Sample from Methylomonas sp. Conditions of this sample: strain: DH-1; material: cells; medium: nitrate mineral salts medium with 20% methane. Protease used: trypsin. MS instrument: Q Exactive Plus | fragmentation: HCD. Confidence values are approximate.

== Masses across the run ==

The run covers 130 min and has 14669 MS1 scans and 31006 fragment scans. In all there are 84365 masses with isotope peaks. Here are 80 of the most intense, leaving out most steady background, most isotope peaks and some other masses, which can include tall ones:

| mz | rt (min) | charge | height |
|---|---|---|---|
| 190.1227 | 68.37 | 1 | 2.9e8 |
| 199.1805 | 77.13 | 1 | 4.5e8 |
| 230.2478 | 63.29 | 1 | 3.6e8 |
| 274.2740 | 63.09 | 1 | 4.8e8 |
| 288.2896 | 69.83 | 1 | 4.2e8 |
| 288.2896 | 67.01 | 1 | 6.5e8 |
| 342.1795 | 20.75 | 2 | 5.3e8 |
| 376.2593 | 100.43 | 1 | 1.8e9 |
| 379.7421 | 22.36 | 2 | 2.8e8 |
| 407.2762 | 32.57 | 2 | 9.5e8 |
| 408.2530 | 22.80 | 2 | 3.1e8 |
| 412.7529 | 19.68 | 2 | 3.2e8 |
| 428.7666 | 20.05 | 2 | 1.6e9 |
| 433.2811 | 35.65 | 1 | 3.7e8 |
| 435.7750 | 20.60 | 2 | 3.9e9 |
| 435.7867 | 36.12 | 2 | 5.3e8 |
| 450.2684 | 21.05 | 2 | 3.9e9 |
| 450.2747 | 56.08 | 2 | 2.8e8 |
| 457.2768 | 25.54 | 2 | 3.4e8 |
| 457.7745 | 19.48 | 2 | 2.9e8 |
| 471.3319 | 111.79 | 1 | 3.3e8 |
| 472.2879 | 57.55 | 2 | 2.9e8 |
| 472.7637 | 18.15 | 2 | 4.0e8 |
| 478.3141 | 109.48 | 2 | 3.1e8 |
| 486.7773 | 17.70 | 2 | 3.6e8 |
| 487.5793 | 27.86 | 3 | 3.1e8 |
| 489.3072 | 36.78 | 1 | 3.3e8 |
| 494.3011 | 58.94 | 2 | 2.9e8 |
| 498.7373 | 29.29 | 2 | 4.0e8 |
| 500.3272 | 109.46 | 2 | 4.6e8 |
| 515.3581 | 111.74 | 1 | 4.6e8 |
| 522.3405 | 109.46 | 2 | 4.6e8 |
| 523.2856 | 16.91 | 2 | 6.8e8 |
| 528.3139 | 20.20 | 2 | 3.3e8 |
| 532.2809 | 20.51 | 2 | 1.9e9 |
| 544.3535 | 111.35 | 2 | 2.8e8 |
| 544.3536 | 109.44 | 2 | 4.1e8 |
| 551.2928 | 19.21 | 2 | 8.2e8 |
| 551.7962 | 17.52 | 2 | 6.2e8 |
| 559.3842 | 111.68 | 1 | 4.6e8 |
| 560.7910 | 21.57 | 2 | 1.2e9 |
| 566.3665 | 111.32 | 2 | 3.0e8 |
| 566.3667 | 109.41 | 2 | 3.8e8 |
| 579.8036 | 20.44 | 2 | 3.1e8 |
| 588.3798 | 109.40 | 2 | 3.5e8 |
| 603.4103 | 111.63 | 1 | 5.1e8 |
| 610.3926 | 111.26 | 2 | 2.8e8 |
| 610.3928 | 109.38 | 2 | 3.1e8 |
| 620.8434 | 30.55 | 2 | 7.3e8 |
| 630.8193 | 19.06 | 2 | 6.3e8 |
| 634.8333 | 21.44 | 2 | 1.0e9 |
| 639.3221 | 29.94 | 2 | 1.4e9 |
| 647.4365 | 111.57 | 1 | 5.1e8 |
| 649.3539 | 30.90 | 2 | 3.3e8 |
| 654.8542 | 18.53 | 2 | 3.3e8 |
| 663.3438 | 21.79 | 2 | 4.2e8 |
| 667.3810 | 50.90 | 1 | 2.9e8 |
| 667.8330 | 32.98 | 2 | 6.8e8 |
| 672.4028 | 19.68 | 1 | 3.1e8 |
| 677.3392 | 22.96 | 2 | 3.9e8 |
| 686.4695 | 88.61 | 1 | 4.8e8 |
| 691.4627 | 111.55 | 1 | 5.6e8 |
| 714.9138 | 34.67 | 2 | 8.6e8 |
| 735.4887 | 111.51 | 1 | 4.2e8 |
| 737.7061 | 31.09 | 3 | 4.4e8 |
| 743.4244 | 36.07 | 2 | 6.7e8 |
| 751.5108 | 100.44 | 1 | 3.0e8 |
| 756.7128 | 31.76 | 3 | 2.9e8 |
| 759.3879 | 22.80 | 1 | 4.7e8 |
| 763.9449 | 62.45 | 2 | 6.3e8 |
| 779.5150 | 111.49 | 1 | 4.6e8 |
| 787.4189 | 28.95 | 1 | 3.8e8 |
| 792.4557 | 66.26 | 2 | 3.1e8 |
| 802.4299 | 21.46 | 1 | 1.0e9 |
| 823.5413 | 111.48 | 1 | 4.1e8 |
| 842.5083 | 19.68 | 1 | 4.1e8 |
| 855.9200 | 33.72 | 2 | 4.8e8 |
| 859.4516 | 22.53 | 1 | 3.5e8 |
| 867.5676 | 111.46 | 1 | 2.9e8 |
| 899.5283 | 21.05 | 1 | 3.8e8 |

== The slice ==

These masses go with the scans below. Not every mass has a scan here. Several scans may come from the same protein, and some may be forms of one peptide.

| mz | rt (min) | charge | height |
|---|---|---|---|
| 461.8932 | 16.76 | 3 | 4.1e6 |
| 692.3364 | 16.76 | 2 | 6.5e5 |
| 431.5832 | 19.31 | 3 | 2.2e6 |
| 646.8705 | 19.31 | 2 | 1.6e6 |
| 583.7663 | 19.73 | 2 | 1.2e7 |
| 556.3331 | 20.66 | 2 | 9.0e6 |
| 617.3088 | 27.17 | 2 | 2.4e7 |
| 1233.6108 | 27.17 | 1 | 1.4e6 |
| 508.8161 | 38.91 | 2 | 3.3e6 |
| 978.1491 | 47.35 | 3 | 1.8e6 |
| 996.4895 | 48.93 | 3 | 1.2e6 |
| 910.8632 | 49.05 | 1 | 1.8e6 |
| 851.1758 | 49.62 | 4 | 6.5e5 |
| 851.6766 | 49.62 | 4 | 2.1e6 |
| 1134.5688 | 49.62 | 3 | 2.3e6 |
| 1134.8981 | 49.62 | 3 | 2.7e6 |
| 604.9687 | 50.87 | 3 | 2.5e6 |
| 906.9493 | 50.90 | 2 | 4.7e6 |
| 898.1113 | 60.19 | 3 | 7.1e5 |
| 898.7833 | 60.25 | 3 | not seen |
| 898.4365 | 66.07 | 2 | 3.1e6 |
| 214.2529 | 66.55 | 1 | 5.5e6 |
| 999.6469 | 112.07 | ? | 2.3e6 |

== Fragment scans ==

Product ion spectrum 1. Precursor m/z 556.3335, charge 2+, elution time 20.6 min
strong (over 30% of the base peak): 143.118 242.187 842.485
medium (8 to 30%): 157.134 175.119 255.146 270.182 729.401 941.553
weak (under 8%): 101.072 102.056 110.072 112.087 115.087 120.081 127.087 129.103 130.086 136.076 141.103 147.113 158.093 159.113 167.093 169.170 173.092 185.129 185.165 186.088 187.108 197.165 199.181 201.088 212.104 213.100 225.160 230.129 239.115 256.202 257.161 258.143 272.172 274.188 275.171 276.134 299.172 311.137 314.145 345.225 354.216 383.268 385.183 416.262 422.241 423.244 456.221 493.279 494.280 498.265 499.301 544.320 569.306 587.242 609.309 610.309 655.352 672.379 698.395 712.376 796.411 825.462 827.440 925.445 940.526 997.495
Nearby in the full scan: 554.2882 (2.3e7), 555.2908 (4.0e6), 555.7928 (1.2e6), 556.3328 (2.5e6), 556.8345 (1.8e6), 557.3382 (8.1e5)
Rank 1: (cam)-IVIGQQAAVR, fairly high
From: AAA family ATPase (A1356_03200, A0AA91D7W5, Methylomonas koyamae)
Peak annotations: 175.119 y1; 274.188 y2; 345.225 y3; 416.262 y4; 544.320 y5; 672.379 y6; 729.401 y7; 842.485 y8; 941.553 y9; 270.182 b2; 383.268 b3; 158.093 y1-NH3; 257.161 y2-NH3; 655.352 y6-NH3; 712.376 y7-NH3; 825.462 y8-NH3; 143.118 a1; 242.187 a2; 186.088 GQ internal; 299.172 IGQ internal; 314.145 GQQ internal; 385.183 GQQA internal; 101.072 Q immonium; 112.087 R-NH3 immonium

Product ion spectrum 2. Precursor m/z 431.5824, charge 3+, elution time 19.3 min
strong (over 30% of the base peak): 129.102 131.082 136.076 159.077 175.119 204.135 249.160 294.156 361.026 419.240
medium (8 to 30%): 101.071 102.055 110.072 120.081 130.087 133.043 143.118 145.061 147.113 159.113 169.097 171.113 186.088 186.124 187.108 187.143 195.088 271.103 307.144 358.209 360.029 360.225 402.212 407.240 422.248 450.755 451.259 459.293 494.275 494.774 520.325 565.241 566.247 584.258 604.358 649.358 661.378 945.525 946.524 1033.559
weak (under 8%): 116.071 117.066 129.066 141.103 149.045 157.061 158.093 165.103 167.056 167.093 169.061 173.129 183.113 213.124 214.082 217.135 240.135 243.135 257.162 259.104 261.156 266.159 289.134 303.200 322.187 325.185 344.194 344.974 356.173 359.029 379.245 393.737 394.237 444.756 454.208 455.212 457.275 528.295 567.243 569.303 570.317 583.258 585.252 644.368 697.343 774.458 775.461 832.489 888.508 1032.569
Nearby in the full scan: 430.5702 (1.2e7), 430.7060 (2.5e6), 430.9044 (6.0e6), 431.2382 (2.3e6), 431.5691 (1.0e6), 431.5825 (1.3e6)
Rank 1: GHVLLEGQVGVGK, high
From: AAA family ATPase (A1356_03200, A0AA91D7W5, Methylomonas koyamae)
Peak annotations: 147.113 y1; 204.135 y2; 303.200 y3; 360.225 y4; 459.293 y5; 644.368 y7; 195.088 b2; 294.156 b3; 407.240 b4; 520.325 b5; 325.185 b6++; 129.102 y1-H2O; 130.087 y1-NH3; 186.124 y2-H2O; 187.108 y2-NH3; 167.093 a2; 266.159 a3; 379.245 a4; 101.071 Q immonium; 102.055 E immonium; 110.072 H immonium

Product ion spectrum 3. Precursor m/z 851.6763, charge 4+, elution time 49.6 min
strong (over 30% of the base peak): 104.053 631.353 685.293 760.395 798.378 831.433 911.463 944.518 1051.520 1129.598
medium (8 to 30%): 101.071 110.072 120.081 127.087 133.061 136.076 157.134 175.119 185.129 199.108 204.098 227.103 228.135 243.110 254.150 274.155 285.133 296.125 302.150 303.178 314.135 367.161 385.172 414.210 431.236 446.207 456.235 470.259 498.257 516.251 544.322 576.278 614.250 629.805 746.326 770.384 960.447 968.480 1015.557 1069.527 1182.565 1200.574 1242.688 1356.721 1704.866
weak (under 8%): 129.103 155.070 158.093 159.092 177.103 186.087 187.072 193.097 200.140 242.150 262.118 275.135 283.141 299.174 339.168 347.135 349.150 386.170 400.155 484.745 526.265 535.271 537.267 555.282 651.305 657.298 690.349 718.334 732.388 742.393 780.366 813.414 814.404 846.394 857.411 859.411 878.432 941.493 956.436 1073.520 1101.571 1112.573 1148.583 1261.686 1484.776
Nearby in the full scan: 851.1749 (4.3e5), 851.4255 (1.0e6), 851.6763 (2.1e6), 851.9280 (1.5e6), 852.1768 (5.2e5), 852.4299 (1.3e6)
Rank 1: FHDVDALIGTMPESAIGYQNLNALAESIQQR at M+2, high
From: AAA family ATPase (A1356_03200, A0AA91D7W5, Methylomonas koyamae)
Peak annotations: 175.119 y1; 303.178 y2; 431.236 y3; 544.322 y4; 631.353 y5; 760.395 y6; 831.433 y7; 944.518 y8; 1015.557 y9; 1129.598 y10; 1242.688 y11; 1356.721 y12; 1484.776 y13; 1704.866 y15; 1101.571 y20++; 285.133 b2; 614.250 b5; 685.293 b6; 798.378 b7; 911.463 b8; 456.235 b8++; 968.480 b9; 484.745 b9++; 1069.527 b10; 535.271 b10++; 1200.574 b11; 158.093 y1-NH3; 414.210 y3-NH3; 742.393 y6-H2O; 813.414 y7-H2O; 814.404 y7-NH3; 1112.573 y10-NH3; 780.366 b7-H2O; 1051.520 b10-H2O; 526.265 b10-H2O++; 1182.565 b11-H2O; 657.298 a6; 770.384 a7; 157.134 AL-CO internal; 185.129 AL internal; 186.087 NA internal; 187.072 DA internal; 199.108 PE-CO internal; 200.140 NL-CO internal; 227.103 PE internal; 228.135 NL internal; 242.150 IQ internal; 243.110 QN internal; 296.125 PES-H2O internal; 299.174 LNA internal; 314.135 PES internal; 349.150 GYQ internal; 385.172 PESA internal; 498.257 PESAI internal; 101.071 Q immonium; 104.053 M immonium; 110.072 H immonium; 120.081 F immonium; 136.076 Y immonium

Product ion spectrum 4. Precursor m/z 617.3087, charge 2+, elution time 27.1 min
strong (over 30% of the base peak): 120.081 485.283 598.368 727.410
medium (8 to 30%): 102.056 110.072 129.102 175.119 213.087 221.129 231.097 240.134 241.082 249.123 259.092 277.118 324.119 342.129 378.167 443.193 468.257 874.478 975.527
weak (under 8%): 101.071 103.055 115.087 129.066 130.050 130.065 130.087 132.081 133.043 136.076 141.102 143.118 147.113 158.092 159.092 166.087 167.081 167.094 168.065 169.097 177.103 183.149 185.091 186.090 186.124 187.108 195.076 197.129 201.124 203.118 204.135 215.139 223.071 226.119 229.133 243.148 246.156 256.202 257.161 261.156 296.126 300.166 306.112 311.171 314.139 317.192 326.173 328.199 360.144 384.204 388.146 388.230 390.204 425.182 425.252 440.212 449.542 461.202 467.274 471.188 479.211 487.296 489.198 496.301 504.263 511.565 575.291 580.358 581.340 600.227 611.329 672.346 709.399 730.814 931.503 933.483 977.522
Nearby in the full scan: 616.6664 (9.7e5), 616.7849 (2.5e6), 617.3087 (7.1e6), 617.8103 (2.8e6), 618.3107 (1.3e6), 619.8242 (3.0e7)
Rank 1: EETFELPAAAR, high
From: AAA family ATPase (A1356_03200, A0AA91D7W5, Methylomonas koyamae)
Peak annotations: 175.119 y1; 246.156 y2; 317.192 y3; 388.230 y4; 485.283 y5; 243.148 y5++; 598.368 y6; 727.410 y7; 874.478 y8; 975.527 y9; 259.092 b2; 360.144 b3; 158.092 y1-NH3; 229.133 y2-NH3; 300.166 y3-NH3; 468.257 y5-NH3; 581.340 y6-NH3; 709.399 y7-H2O; 241.082 b2-H2O; 342.129 b3-H2O; 489.198 b4-H2O; 102.056 a1; 231.097 a2; 141.102 PA-CO internal; 169.097 PA internal; 221.129 TF-CO internal; 240.134 PAA internal; 249.123 TF internal; 277.118 FE internal; 311.171 PAAA internal; 378.167 ETF internal; 390.204 FEL internal; 120.081 F immonium

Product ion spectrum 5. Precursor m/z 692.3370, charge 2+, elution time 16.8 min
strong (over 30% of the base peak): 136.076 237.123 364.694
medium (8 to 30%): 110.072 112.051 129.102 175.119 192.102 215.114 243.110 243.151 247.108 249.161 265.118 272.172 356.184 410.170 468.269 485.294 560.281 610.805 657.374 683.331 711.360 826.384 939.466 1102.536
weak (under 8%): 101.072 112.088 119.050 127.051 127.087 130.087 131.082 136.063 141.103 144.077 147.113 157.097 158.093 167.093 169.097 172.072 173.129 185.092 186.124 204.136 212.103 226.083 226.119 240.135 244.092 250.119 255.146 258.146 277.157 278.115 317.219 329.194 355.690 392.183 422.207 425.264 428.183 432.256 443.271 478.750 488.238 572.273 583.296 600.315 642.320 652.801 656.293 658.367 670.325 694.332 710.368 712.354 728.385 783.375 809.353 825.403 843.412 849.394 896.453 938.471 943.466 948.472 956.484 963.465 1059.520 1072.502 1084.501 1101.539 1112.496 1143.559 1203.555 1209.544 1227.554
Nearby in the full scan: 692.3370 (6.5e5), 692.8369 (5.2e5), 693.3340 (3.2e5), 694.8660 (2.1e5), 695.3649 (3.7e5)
Rank 1: YTYLDQDGRPR, high
From: AAA family ATPase (A1356_03200, A0AA91D7W5, Methylomonas koyamae)
Peak annotations: 175.119 y1; 272.172 y2; 485.294 y4; 728.385 y6; 364.694 y6++; 843.412 y7; 422.207 y7++; 956.484 y8; 478.750 y8++; 560.281 y9++; 610.805 y10++; 265.118 b2; 428.183 b3; 656.293 b5; 1112.496 b9; 1209.544 b10; 158.093 y1-NH3; 255.146 y2-NH3; 468.269 y4-NH3; 583.296 y5-NH3; 710.368 y6-H2O; 711.360 y6-NH3; 355.690 y6-H2O++; 356.184 y6-NH3++; 825.403 y7-H2O; 826.384 y7-NH3; 939.466 y8-NH3; 1101.539 y9-H2O; 1102.536 y9-NH3; 247.108 b2-H2O; 410.170 b3-H2O; 237.123 a2; 1084.501 a9; 683.331 precursor-H2O++; 244.092 DQ internal; 249.161 YL-CO internal; 277.157 YL internal; 392.183 YLD internal; 101.072 Q immonium; 112.088 R-NH3 immonium; 136.076 Y immonium

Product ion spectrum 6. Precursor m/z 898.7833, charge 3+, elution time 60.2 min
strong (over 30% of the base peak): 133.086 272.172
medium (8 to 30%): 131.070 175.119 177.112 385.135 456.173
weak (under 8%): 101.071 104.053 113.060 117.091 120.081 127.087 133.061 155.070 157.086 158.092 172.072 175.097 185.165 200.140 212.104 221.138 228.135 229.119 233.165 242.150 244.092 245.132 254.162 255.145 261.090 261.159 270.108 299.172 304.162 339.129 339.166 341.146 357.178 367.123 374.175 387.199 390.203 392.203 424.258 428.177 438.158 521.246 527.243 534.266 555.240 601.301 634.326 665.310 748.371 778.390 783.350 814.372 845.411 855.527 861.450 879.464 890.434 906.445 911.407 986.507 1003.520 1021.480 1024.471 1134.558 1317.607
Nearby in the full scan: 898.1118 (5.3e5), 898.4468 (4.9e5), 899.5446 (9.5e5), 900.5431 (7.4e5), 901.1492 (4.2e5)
Rank 1: FLMEINIAAPGDDAVLDQLMFDPR at M+3, high
From: AAA family ATPase (A1356_03200, A0AA91D7W5, Methylomonas koyamae)
Peak annotations: 175.119 y1; 272.172 y2; 387.199 y3; 534.266 y4; 665.310 y5; 778.390 y6; 906.445 y7; 1021.480 y8; 1134.558 y9; 261.159 b2; 392.203 b3; 521.246 b4; 634.326 b5; 748.371 b6; 861.450 b7; 1003.520 b9; 158.092 y1-NH3; 254.162 y2-H2O; 255.145 y2-NH3; 986.507 b9-NH3; 233.165 a2; 270.108 PGD internal; 299.172 NIA internal; 339.166 EIN-H2O internal; 341.146 APGD internal; 357.178 EIN internal; 374.175 LME internal; 385.135 PGDD internal; 456.173 PGDDA internal; 555.240 PGDDAV internal; 101.071 Q immonium; 104.053 M immonium; 120.081 F immonium

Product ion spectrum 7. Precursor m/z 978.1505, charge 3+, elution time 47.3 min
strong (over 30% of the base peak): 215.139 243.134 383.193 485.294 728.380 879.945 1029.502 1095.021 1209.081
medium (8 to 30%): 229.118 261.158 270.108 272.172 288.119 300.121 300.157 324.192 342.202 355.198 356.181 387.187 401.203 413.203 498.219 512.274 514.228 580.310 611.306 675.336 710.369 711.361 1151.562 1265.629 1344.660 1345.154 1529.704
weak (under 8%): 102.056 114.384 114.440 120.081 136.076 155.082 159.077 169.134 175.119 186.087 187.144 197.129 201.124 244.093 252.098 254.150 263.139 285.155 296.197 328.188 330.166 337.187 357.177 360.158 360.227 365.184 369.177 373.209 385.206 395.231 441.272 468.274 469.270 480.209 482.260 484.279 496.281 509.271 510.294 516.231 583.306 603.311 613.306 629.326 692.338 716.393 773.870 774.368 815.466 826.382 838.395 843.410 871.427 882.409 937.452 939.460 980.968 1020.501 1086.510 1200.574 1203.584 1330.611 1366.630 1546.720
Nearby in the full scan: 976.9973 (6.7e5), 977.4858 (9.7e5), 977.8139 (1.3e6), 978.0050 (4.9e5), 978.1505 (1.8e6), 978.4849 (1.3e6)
Rank 1: IEGTIDLMPSDLVYYTYLDQDGRPR at M+2, high
From: AAA family ATPase (A1356_03200, A0AA91D7W5, Methylomonas koyamae)
Peak annotations: 175.119 y1; 272.172 y2; 485.294 y4; 728.380 y6; 843.410 y7; 692.338 y11++; 1546.720 y12; 773.870 y12++; 879.945 y14++; 937.452 y15++; 980.968 y16++; 1029.502 y17++; 1095.021 y18++; 1151.562 y19++; 1209.081 y20++; 1265.629 y21++; 1344.660 y23++; 243.134 b2; 300.157 b3; 401.203 b4; 468.274 y4-NH3; 710.369 y6-H2O; 711.361 y6-NH3; 356.181 y6-NH3++; 826.382 y7-NH3; 413.203 y7-H2O++; 939.460 y8-NH3; 1203.584 y10-NH3; 1366.630 y11-NH3; 1529.704 y12-NH3; 871.427 y14-NH3++; 1020.501 y17-H2O++; 1086.510 y18-NH3++; 1200.574 y20-NH3++; 383.193 b4-H2O; 496.281 b5-H2O; 611.306 b6-H2O; 215.139 a2; 373.209 a4; 159.077 GT internal; 201.124 ID-CO internal; 229.118 ID internal; 244.093 DQ internal; 263.139 VY internal; 270.108 EGT-H2O internal; 288.119 EGT internal; 300.121 PSD internal; 328.188 DLV internal; 330.166 TID internal; 342.202 IDL internal; 357.177 LDQ internal; 360.158 DLM internal; 387.187 GTID internal; 512.274 PSDLV internal; 675.336 PSDLVY internal; 102.056 E immonium; 136.076 Y immonium; 774.368 y12++ isotope; 1345.154 y23++ isotope

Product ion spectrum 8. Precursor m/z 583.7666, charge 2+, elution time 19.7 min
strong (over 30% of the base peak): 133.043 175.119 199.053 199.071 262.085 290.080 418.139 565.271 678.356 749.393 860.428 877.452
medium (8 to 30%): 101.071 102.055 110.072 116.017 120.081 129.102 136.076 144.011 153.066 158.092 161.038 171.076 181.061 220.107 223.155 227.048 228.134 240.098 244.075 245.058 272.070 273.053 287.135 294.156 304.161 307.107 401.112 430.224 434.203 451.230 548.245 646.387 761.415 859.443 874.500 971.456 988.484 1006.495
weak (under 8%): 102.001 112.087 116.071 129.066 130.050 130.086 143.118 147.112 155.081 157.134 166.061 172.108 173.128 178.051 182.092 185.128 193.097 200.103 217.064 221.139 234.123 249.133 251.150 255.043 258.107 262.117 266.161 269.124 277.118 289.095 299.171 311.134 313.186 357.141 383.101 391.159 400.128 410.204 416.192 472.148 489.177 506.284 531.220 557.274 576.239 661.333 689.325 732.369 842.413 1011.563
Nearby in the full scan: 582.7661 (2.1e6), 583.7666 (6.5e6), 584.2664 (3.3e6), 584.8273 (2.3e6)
Rank 1: C(cam)EQALNFER, high
From: AAA family ATPase (A1356_03200, A0AA91D7W5, Methylomonas koyamae)
Peak annotations: 175.119 y1; 304.161 y2; 451.230 y3; 565.271 y4; 678.356 y5; 749.393 y6; 877.452 y7; 1006.495 y8; 290.080 b2; 418.139 b3; 489.177 b4; 158.092 y1-NH3; 287.135 y2-NH3; 434.203 y3-NH3; 548.245 y4-NH3; 661.333 y5-NH3; 732.369 y6-NH3; 859.443 y7-H2O; 860.428 y7-NH3; 430.224 y7-H2O++; 988.484 y8-H2O; 272.070 b2-H2O; 400.128 b3-H2O; 401.112 b3-NH3; 472.148 b4-NH3; 133.043 a1; 262.085 a2; 157.134 AL-CO internal; 172.108 QA-CO internal; 185.128 AL internal; 200.103 QA internal; 228.134 LN internal; 234.123 NF-CO internal; 240.098 EQ-H2O internal; 258.107 EQ internal; 262.117 NF internal; 277.118 FE internal; 299.171 ALN internal; 313.186 QAL internal; 391.159 NFE internal; 101.071 Q immonium; 102.055 E immonium; 112.087 R-NH3 immonium; 120.081 F immonium

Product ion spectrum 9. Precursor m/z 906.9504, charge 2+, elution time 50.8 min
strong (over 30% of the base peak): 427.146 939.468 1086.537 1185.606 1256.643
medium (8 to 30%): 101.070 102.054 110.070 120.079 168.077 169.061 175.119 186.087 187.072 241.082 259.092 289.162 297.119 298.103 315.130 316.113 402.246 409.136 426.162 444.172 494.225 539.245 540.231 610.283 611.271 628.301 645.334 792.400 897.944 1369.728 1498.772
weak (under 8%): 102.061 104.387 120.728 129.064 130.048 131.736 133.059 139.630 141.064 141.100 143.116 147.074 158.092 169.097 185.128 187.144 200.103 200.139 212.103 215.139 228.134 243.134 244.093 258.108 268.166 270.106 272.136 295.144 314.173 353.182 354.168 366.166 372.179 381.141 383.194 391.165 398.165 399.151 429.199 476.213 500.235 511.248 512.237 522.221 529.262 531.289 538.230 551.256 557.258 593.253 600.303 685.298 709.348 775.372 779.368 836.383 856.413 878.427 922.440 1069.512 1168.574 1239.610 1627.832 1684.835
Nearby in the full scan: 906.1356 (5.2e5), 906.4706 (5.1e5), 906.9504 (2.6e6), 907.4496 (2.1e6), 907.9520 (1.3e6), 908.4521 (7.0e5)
Rank 1: QGEELAVFFFNEINR, high
From: AAA family ATPase (A1356_03200, A0AA91D7W5, Methylomonas koyamae)
Peak annotations: 175.119 y1; 289.162 y2; 402.246 y3; 531.289 y4; 645.334 y5; 792.400 y6; 939.468 y7; 1086.537 y8; 1185.606 y9; 1256.643 y10; 1369.728 y11; 1498.772 y12; 1684.835 y14; 186.087 b2; 315.130 b3; 444.172 b4; 557.258 b5; 1168.574 b10; 272.136 y2-NH3; 775.372 y6-NH3; 922.440 y7-NH3; 1069.512 y8-NH3; 1239.610 y10-NH3; 168.077 b2-H2O; 169.061 b2-NH3; 297.119 b3-H2O; 298.103 b3-NH3; 426.162 b4-H2O; 427.146 b4-NH3; 539.245 b5-H2O; 540.231 b5-NH3; 610.283 b6-H2O; 611.271 b6-NH3; 709.348 b7-H2O; 856.413 b8-H2O; 101.070 a1; 158.092 a2; 529.262 a5; 897.944 precursor-H2O++; 185.128 LA internal; 187.072 GE internal; 200.139 IN-CO internal; 215.139 EL-CO internal; 228.134 IN internal; 241.082 EE-H2O internal; 243.134 EL internal; 244.093 NE internal; 259.092 EE internal; 295.144 FF internal; 314.173 ELA internal; 316.113 GEE internal; 354.168 EEL-H2O internal; 372.179 EEL internal; 391.165 FNE internal; 429.199 GEEL internal; 538.230 FFNE internal; 102.054 E immonium; 120.079 F immonium

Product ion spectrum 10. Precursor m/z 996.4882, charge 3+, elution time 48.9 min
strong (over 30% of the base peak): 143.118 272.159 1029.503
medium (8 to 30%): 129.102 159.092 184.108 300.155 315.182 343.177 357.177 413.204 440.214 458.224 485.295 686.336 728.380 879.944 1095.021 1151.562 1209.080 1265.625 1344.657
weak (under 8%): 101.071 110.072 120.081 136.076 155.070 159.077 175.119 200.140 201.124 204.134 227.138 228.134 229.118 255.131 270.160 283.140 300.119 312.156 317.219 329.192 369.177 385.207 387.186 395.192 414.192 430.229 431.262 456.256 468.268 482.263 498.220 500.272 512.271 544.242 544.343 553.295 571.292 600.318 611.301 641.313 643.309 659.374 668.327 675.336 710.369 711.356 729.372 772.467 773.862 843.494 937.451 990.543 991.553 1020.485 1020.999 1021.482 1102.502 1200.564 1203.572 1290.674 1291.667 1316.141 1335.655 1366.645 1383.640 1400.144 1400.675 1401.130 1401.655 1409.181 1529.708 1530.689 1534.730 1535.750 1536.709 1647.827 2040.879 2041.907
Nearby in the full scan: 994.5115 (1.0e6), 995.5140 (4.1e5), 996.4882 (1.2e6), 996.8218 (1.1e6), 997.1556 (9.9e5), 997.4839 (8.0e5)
Against scan 5, this peptide measures about 1603.78 Da heavier. Recurring here: that scan's y1, y4 and y6.
Rank 1: (cam)-IEGTIDLMPSDLVYYTYLDQDGRPR, fairly high
From: AAA family ATPase (A1356_03200, A0AA91D7W5, Methylomonas koyamae)
Peak annotations: 175.119 y1; 485.295 y4; 600.318 y5; 728.380 y6; 773.862 y12++; 879.944 y14++; 937.451 y15++; 1029.503 y17++; 1095.021 y18++; 1151.562 y19++; 1209.080 y20++; 1265.625 y21++; 1316.141 y22++; 1344.657 y23++; 1409.181 y24++; 300.155 b2; 357.177 b3; 458.224 b4; 686.336 b6; 468.268 y4-NH3; 710.369 y6-H2O; 711.356 y6-NH3; 413.204 y7-H2O++; 1203.572 y10-NH3; 1366.645 y11-NH3; 1529.708 y12-NH3; 1020.485 y17-H2O++; 1020.999 y17-NH3++; 1200.564 y20-NH3++; 1335.655 y23-H2O++; 1400.675 y24-NH3++; 440.214 b4-H2O; 553.295 b5-H2O; 668.327 b6-H2O; 143.118 a1; 272.159 a2; 430.229 a4; 159.077 GT internal; 201.124 ID-CO internal; 229.118 ID internal; 300.119 PSD internal; 387.186 GTID internal; 512.271 PSDLV internal; 675.336 PSDLVY internal; 101.071 Q immonium; 136.076 Y immonium

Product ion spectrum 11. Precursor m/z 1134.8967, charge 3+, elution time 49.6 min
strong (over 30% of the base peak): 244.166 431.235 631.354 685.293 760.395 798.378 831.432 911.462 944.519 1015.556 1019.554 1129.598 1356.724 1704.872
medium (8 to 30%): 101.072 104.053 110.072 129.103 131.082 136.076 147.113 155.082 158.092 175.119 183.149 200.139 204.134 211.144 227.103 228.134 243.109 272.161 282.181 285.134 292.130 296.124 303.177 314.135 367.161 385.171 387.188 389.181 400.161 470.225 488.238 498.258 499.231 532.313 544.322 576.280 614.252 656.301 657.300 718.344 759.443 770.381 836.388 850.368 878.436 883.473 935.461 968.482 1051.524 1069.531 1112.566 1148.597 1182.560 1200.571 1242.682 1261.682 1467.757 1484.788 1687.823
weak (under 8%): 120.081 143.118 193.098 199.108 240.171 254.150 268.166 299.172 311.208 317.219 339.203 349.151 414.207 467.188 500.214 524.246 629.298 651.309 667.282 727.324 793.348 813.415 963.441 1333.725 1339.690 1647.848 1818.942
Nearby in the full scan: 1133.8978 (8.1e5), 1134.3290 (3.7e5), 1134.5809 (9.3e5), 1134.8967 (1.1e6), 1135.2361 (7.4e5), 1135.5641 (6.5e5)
Rank 1: FHDVDALIGTMPESAIGYQNLNALAESIQQR at M+1, high
From: AAA family ATPase (A1356_03200, A0AA91D7W5, Methylomonas koyamae)
Peak annotations: 175.119 y1; 303.177 y2; 431.235 y3; 544.322 y4; 631.354 y5; 760.395 y6; 831.432 y7; 944.519 y8; 1015.556 y9; 1129.598 y10; 1242.682 y11; 1356.724 y12; 1484.788 y13; 1647.848 y14; 1704.872 y15; 285.134 b2; 400.161 b3; 499.231 b4; 614.252 b5; 685.293 b6; 798.378 b7; 911.462 b8; 968.482 b9; 1069.531 b10; 1200.571 b11; 158.092 y1-NH3; 414.207 y3-NH3; 813.415 y7-H2O; 1112.566 y10-NH3; 1339.690 y12-NH3; 1467.757 y13-NH3; 667.282 b6-H2O; 1051.524 b10-H2O; 1182.560 b11-H2O; 657.300 a6; 770.381 a7; 883.473 a8; 199.108 PE-CO internal; 200.139 NL-CO internal; 227.103 PE internal; 228.134 NL internal; 243.109 QN internal; 254.150 IGT-H2O internal; 272.161 IGT internal; 292.130 YQ internal; 296.124 PES-H2O internal; 299.172 LNA internal; 314.135 PES internal; 349.151 GYQ internal; 385.171 PESA internal; 467.188 HDVD internal; 498.258 PESAI internal; 101.072 Q immonium; 104.053 M immonium; 110.072 H immonium; 120.081 F immonium; 136.076 Y immonium

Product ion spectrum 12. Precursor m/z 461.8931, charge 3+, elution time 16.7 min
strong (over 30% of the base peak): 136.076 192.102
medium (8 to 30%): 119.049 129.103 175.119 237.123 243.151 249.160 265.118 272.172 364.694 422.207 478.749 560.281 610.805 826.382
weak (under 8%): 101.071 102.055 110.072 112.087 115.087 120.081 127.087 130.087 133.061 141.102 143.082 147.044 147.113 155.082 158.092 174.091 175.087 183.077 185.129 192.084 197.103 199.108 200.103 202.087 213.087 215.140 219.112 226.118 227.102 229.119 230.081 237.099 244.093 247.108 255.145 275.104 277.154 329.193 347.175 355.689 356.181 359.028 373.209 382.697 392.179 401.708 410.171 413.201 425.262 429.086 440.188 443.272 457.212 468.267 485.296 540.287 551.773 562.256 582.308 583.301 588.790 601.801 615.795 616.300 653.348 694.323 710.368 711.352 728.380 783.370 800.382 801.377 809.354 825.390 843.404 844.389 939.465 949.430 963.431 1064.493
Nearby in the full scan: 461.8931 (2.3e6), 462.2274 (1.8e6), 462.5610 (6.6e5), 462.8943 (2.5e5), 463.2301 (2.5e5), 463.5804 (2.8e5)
Same neutral mass as scan 5, at another charge and at about the same time. The peaks in common include scan 5's y4, y6, y6++, y7, y7++, y8++, y9++ and y10++.
Rank 1: YTYLDQDGRPR, high
From: AAA family ATPase (A1356_03200, A0AA91D7W5, Methylomonas koyamae)
Peak annotations: 175.119 y1; 272.172 y2; 485.296 y4; 243.151 y4++; 728.380 y6; 364.694 y6++; 843.404 y7; 422.207 y7++; 478.749 y8++; 560.281 y9++; 610.805 y10++; 265.118 b2; 158.092 y1-NH3; 255.145 y2-NH3; 468.267 y4-NH3; 582.308 y5-H2O; 710.368 y6-H2O; 711.352 y6-NH3; 355.689 y6-H2O++; 356.181 y6-NH3++; 825.390 y7-H2O; 826.382 y7-NH3; 413.201 y7-H2O++; 939.465 y8-NH3; 551.773 y9-NH3++; 601.801 y10-H2O++; 247.108 b2-H2O; 410.171 b3-H2O; 237.123 a2; 229.119 LD internal; 244.093 DQ internal; 249.160 YL-CO internal; 277.154 YL internal; 392.179 YLD internal; 457.212 QDGR internal; 101.071 Q immonium; 112.087 R-NH3 immonium; 136.076 Y immonium

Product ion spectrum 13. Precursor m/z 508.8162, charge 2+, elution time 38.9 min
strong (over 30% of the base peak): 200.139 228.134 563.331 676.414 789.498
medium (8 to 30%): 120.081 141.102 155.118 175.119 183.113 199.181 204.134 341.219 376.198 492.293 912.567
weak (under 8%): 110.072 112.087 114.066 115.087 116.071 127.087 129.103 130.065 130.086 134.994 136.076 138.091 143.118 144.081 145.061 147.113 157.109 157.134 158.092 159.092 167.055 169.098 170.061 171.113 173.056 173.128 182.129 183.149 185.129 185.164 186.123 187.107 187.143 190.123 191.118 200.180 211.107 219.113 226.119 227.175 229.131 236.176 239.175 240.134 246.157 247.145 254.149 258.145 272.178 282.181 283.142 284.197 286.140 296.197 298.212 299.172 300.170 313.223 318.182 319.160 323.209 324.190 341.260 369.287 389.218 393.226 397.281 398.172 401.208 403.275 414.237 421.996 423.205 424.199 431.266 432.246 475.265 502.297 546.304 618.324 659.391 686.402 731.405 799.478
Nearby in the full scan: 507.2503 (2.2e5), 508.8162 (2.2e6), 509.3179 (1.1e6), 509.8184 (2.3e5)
Rank 1: NLIIAVFAR, medium / NLLIAVFAR, very low
From: AAA family ATPase (A1356_03200, A0AA91D7W5, Methylomonas koyamae)
Peak annotations, assuming the first: 175.119 y1; 246.157 y2; 393.226 y3; 492.293 y4; 563.331 y5; 676.414 y6; 789.498 y7; 228.134 b2; 341.219 b3; 157.109 y1-H2O; 158.092 y1-NH3; 229.131 y2-NH3; 376.198 y3-NH3; 475.265 y4-NH3; 546.304 y5-NH3; 659.391 y6-NH3; 211.107 b2-NH3; 323.209 b3-H2O; 324.190 b3-NH3; 200.139 a2; 313.223 a3; 143.118 AV-CO internal; 157.134 IA-CO internal; 171.113 AV internal; 185.129 IA internal; 191.118 FA-CO internal; 199.181 LI-CO internal; 219.113 FA internal; 227.175 LI internal; 247.145 VF internal; 284.197 IAV internal; 298.212 IIA internal; 318.182 AVF internal; 389.218 AVFA internal; 397.281 IIAV internal; 431.266 IAVF internal; 112.087 R-NH3 immonium; 120.081 F immonium

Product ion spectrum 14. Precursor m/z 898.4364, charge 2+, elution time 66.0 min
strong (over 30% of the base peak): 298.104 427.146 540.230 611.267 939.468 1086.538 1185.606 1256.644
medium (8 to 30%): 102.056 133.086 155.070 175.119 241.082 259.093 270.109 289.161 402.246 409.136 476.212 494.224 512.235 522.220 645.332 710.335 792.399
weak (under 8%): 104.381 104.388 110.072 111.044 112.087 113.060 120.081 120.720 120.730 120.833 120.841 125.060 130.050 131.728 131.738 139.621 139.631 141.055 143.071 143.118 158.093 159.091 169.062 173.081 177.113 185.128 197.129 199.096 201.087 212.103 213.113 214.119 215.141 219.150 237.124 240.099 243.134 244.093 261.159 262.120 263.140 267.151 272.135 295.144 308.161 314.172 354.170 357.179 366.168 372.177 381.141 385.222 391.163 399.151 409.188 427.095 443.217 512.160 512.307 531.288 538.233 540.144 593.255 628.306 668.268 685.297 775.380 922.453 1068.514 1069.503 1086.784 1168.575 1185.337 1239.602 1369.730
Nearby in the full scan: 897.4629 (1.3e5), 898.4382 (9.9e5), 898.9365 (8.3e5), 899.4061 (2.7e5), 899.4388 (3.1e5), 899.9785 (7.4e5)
Compared with scan 9, the neutral mass is about 17.03 Da lighter. The peaks in common include scan 9's y4, y5, y6, y7, y8, y9, y10 and y11. Moved by the same mass: scan 9's b2 to 169.062, b3 to 298.104, b4 to 427.146, b5 to 540.230.
Rank 1: (pyro)-QGEELAVFFFNEINR, high
From: AAA family ATPase (A1356_03200, A0AA91D7W5, Methylomonas koyamae)
Peak annotations: 175.119 y1; 289.161 y2; 402.246 y3; 531.288 y4; 645.332 y5; 792.399 y6; 939.468 y7; 1086.538 y8; 1185.606 y9; 1256.644 y10; 1369.730 y11; 169.062 b2; 298.104 b3; 427.146 b4; 540.230 b5; 611.267 b6; 710.335 b7; 158.093 y1-NH3; 272.135 y2-NH3; 385.222 y3-NH3; 628.306 y5-NH3; 775.380 y6-NH3; 1069.503 y8-NH3; 1168.575 y9-NH3; 409.136 b4-H2O; 522.220 b5-H2O; 593.255 b6-H2O; 270.109 a3; 399.151 a4; 512.235 a5; 185.128 LA internal; 215.141 EL-CO internal; 241.082 EE-H2O internal; 243.134 EL internal; 244.093 NE internal; 259.093 EE internal; 262.120 FN internal; 267.151 FF-CO internal; 295.144 FF internal; 314.172 ELA internal; 357.179 NEI internal; 372.177 EEL internal; 391.163 FNE internal; 409.188 FFN internal; 443.217 EELA internal; 538.233 FFNE internal; 102.056 E immonium; 112.087 R-NH3 immonium; 120.081 F immonium

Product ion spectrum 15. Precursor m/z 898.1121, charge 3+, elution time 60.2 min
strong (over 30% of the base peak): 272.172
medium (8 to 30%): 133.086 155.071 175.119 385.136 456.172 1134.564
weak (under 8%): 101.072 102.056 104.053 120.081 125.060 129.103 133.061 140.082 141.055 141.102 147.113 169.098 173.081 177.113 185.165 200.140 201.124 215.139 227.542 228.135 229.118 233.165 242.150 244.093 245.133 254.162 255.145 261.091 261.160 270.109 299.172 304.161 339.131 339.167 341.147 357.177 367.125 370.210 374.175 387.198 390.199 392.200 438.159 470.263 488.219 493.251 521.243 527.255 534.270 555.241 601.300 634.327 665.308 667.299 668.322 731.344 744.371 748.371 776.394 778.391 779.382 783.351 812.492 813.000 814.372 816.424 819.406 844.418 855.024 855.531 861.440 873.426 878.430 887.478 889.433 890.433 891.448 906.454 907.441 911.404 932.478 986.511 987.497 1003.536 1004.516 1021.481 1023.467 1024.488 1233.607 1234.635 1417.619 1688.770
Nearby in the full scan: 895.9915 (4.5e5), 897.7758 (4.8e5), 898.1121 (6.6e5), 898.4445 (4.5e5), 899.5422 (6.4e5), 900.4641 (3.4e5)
Rank 1: FLMEINIAAPGDDAVLDQLMFDPR at M+1, high
From: AAA family ATPase (A1356_03200, A0AA91D7W5, Methylomonas koyamae)
Peak annotations: 175.119 y1; 272.172 y2; 387.198 y3; 534.270 y4; 665.308 y5; 778.391 y6; 906.454 y7; 1021.481 y8; 1134.564 y9; 261.160 b2; 392.200 b3; 521.243 b4; 634.327 b5; 748.371 b6; 1003.536 b9; 254.162 y2-H2O; 255.145 y2-NH3; 889.433 y7-NH3; 731.344 b6-NH3; 844.418 b7-NH3; 986.511 b9-NH3; 233.165 a2; 493.251 a4; 141.102 AP-CO internal; 169.098 AP internal; 200.140 IN-CO internal; 201.124 LD-CO internal; 228.135 IN internal; 229.118 LD internal; 242.150 QL internal; 244.093 DQ internal; 245.133 LM internal; 261.091 ME internal; 270.109 PGD internal; 299.172 NIA internal; 339.167 EIN-H2O internal; 341.147 APGD internal; 357.177 EIN internal; 370.210 NIAA internal; 374.175 LME internal; 385.136 PGDD internal; 456.172 PGDDA internal; 470.263 EINI internal; 488.219 MEIN internal; 555.241 PGDDAV internal; 101.072 Q immonium; 102.056 E immonium; 104.053 M immonium; 120.081 F immonium; 890.433 y7-NH3 isotope

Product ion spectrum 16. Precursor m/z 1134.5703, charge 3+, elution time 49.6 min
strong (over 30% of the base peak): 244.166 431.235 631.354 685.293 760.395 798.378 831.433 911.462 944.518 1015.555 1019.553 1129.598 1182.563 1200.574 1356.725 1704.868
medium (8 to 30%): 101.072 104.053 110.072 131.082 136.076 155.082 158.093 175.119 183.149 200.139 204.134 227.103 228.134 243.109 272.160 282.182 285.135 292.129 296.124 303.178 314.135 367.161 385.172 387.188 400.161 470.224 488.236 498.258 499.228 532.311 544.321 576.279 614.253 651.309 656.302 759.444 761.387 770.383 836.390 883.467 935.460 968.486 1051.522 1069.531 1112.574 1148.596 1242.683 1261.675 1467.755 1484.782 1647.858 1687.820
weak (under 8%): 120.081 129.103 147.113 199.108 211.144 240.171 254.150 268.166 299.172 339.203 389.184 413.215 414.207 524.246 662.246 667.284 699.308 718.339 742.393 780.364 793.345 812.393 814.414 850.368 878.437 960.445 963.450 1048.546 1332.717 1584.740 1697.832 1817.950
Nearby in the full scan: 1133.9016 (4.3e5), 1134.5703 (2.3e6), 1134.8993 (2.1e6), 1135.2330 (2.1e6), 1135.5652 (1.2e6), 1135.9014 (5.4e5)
Rank 1: FHDVDALIGTMPESAIGYQNLNALAESIQQR, fairly high
From: AAA family ATPase (A1356_03200, A0AA91D7W5, Methylomonas koyamae)
Peak annotations: 175.119 y1; 303.178 y2; 431.235 y3; 544.321 y4; 631.354 y5; 760.395 y6; 831.433 y7; 944.518 y8; 1015.555 y9; 1129.598 y10; 1242.683 y11; 1356.725 y12; 1484.782 y13; 1647.858 y14; 1704.868 y15; 1817.950 y16; 285.135 b2; 400.161 b3; 499.228 b4; 614.253 b5; 685.293 b6; 798.378 b7; 911.462 b8; 968.486 b9; 1069.531 b10; 1200.574 b11; 1584.740 b15; 1697.832 b16; 158.093 y1-NH3; 414.207 y3-NH3; 814.414 y7-NH3; 1112.574 y10-NH3; 1467.755 y13-NH3; 667.284 b6-H2O; 780.364 b7-H2O; 1051.522 b10-H2O; 1182.563 b11-H2O; 770.383 a7; 883.467 a8; 199.108 PE-CO internal; 200.139 NL-CO internal; 227.103 PE internal; 228.134 NL internal; 243.109 QN internal; 254.150 IGT-H2O internal; 272.160 IGT internal; 292.129 YQ internal; 296.124 PES-H2O internal; 299.172 LNA internal; 314.135 PES internal; 385.172 PESA internal; 413.215 NLNA internal; 498.258 PESAI internal; 101.072 Q immonium; 104.053 M immonium; 110.072 H immonium; 120.081 F immonium; 136.076 Y immonium

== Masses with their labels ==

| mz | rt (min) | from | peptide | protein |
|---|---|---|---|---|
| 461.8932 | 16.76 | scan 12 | YTYLDQDGRPR | AAA family ATPase (A0AA91D7W5) |
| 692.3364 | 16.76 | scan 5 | YTYLDQDGRPR | AAA family ATPase (A0AA91D7W5) |
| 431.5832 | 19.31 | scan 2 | GHVLLEGQVGVGK | AAA family ATPase (A0AA91D7W5) |
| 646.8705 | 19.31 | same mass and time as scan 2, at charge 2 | GHVLLEGQVGVGK | AAA family ATPase (A0AA91D7W5) |
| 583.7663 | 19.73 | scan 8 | C(cam)EQALNFER | AAA family ATPase (A0AA91D7W5) |
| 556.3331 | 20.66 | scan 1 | (cam)-IVIGQQAAVR | AAA family ATPase (A0AA91D7W5) |
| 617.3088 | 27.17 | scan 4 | EETFELPAAAR | AAA family ATPase (A0AA91D7W5) |
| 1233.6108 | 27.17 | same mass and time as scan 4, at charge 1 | EETFELPAAAR | AAA family ATPase (A0AA91D7W5) |
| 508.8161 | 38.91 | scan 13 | NLIIAVFAR (I or L uncertain) | AAA family ATPase (A0AA91D7W5) |
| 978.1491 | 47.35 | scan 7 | IEGTIDLMPSDLVYYTYLDQDGRPR at M+2 | AAA family ATPase (A0AA91D7W5) |
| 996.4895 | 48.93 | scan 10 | (cam)-IEGTIDLMPSDLVYYTYLDQDGRPR | AAA family ATPase (A0AA91D7W5) |
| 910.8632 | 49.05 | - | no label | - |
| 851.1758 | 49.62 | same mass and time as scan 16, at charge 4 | FHDVDALIGTMPESAIGYQNLNALAESIQQR | AAA family ATPase (A0AA91D7W5) |
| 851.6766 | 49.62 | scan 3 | FHDVDALIGTMPESAIGYQNLNALAESIQQR at M+2 | AAA family ATPase (A0AA91D7W5) |
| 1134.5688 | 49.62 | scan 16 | FHDVDALIGTMPESAIGYQNLNALAESIQQR | AAA family ATPase (A0AA91D7W5) |
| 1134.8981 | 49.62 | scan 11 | FHDVDALIGTMPESAIGYQNLNALAESIQQR at M+1 | AAA family ATPase (A0AA91D7W5) |
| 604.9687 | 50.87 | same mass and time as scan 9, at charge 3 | QGEELAVFFFNEINR | AAA family ATPase (A0AA91D7W5) |
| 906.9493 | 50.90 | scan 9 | QGEELAVFFFNEINR | AAA family ATPase (A0AA91D7W5) |
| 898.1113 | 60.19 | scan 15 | FLMEINIAAPGDDAVLDQLMFDPR at M+1 | AAA family ATPase (A0AA91D7W5) |
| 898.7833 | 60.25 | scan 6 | FLMEINIAAPGDDAVLDQLMFDPR at M+3 | AAA family ATPase (A0AA91D7W5) |
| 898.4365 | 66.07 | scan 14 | (pyro)-QGEELAVFFFNEINR | AAA family ATPase (A0AA91D7W5) |
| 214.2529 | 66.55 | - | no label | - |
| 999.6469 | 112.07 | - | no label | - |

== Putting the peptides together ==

- Scans 1, 2, 3, 4, 5, 6, 7, 8, 9, 10, 11, 12, 13, 14, 15 and 16: 10 peptides of AAA family ATPase (A1356_03200, A0AA91D7W5, Methylomonas koyamae). These scans cover residues 11-19, 24-55, 73-97, 106-120, 162-172 and 175-229 of its 339 residues.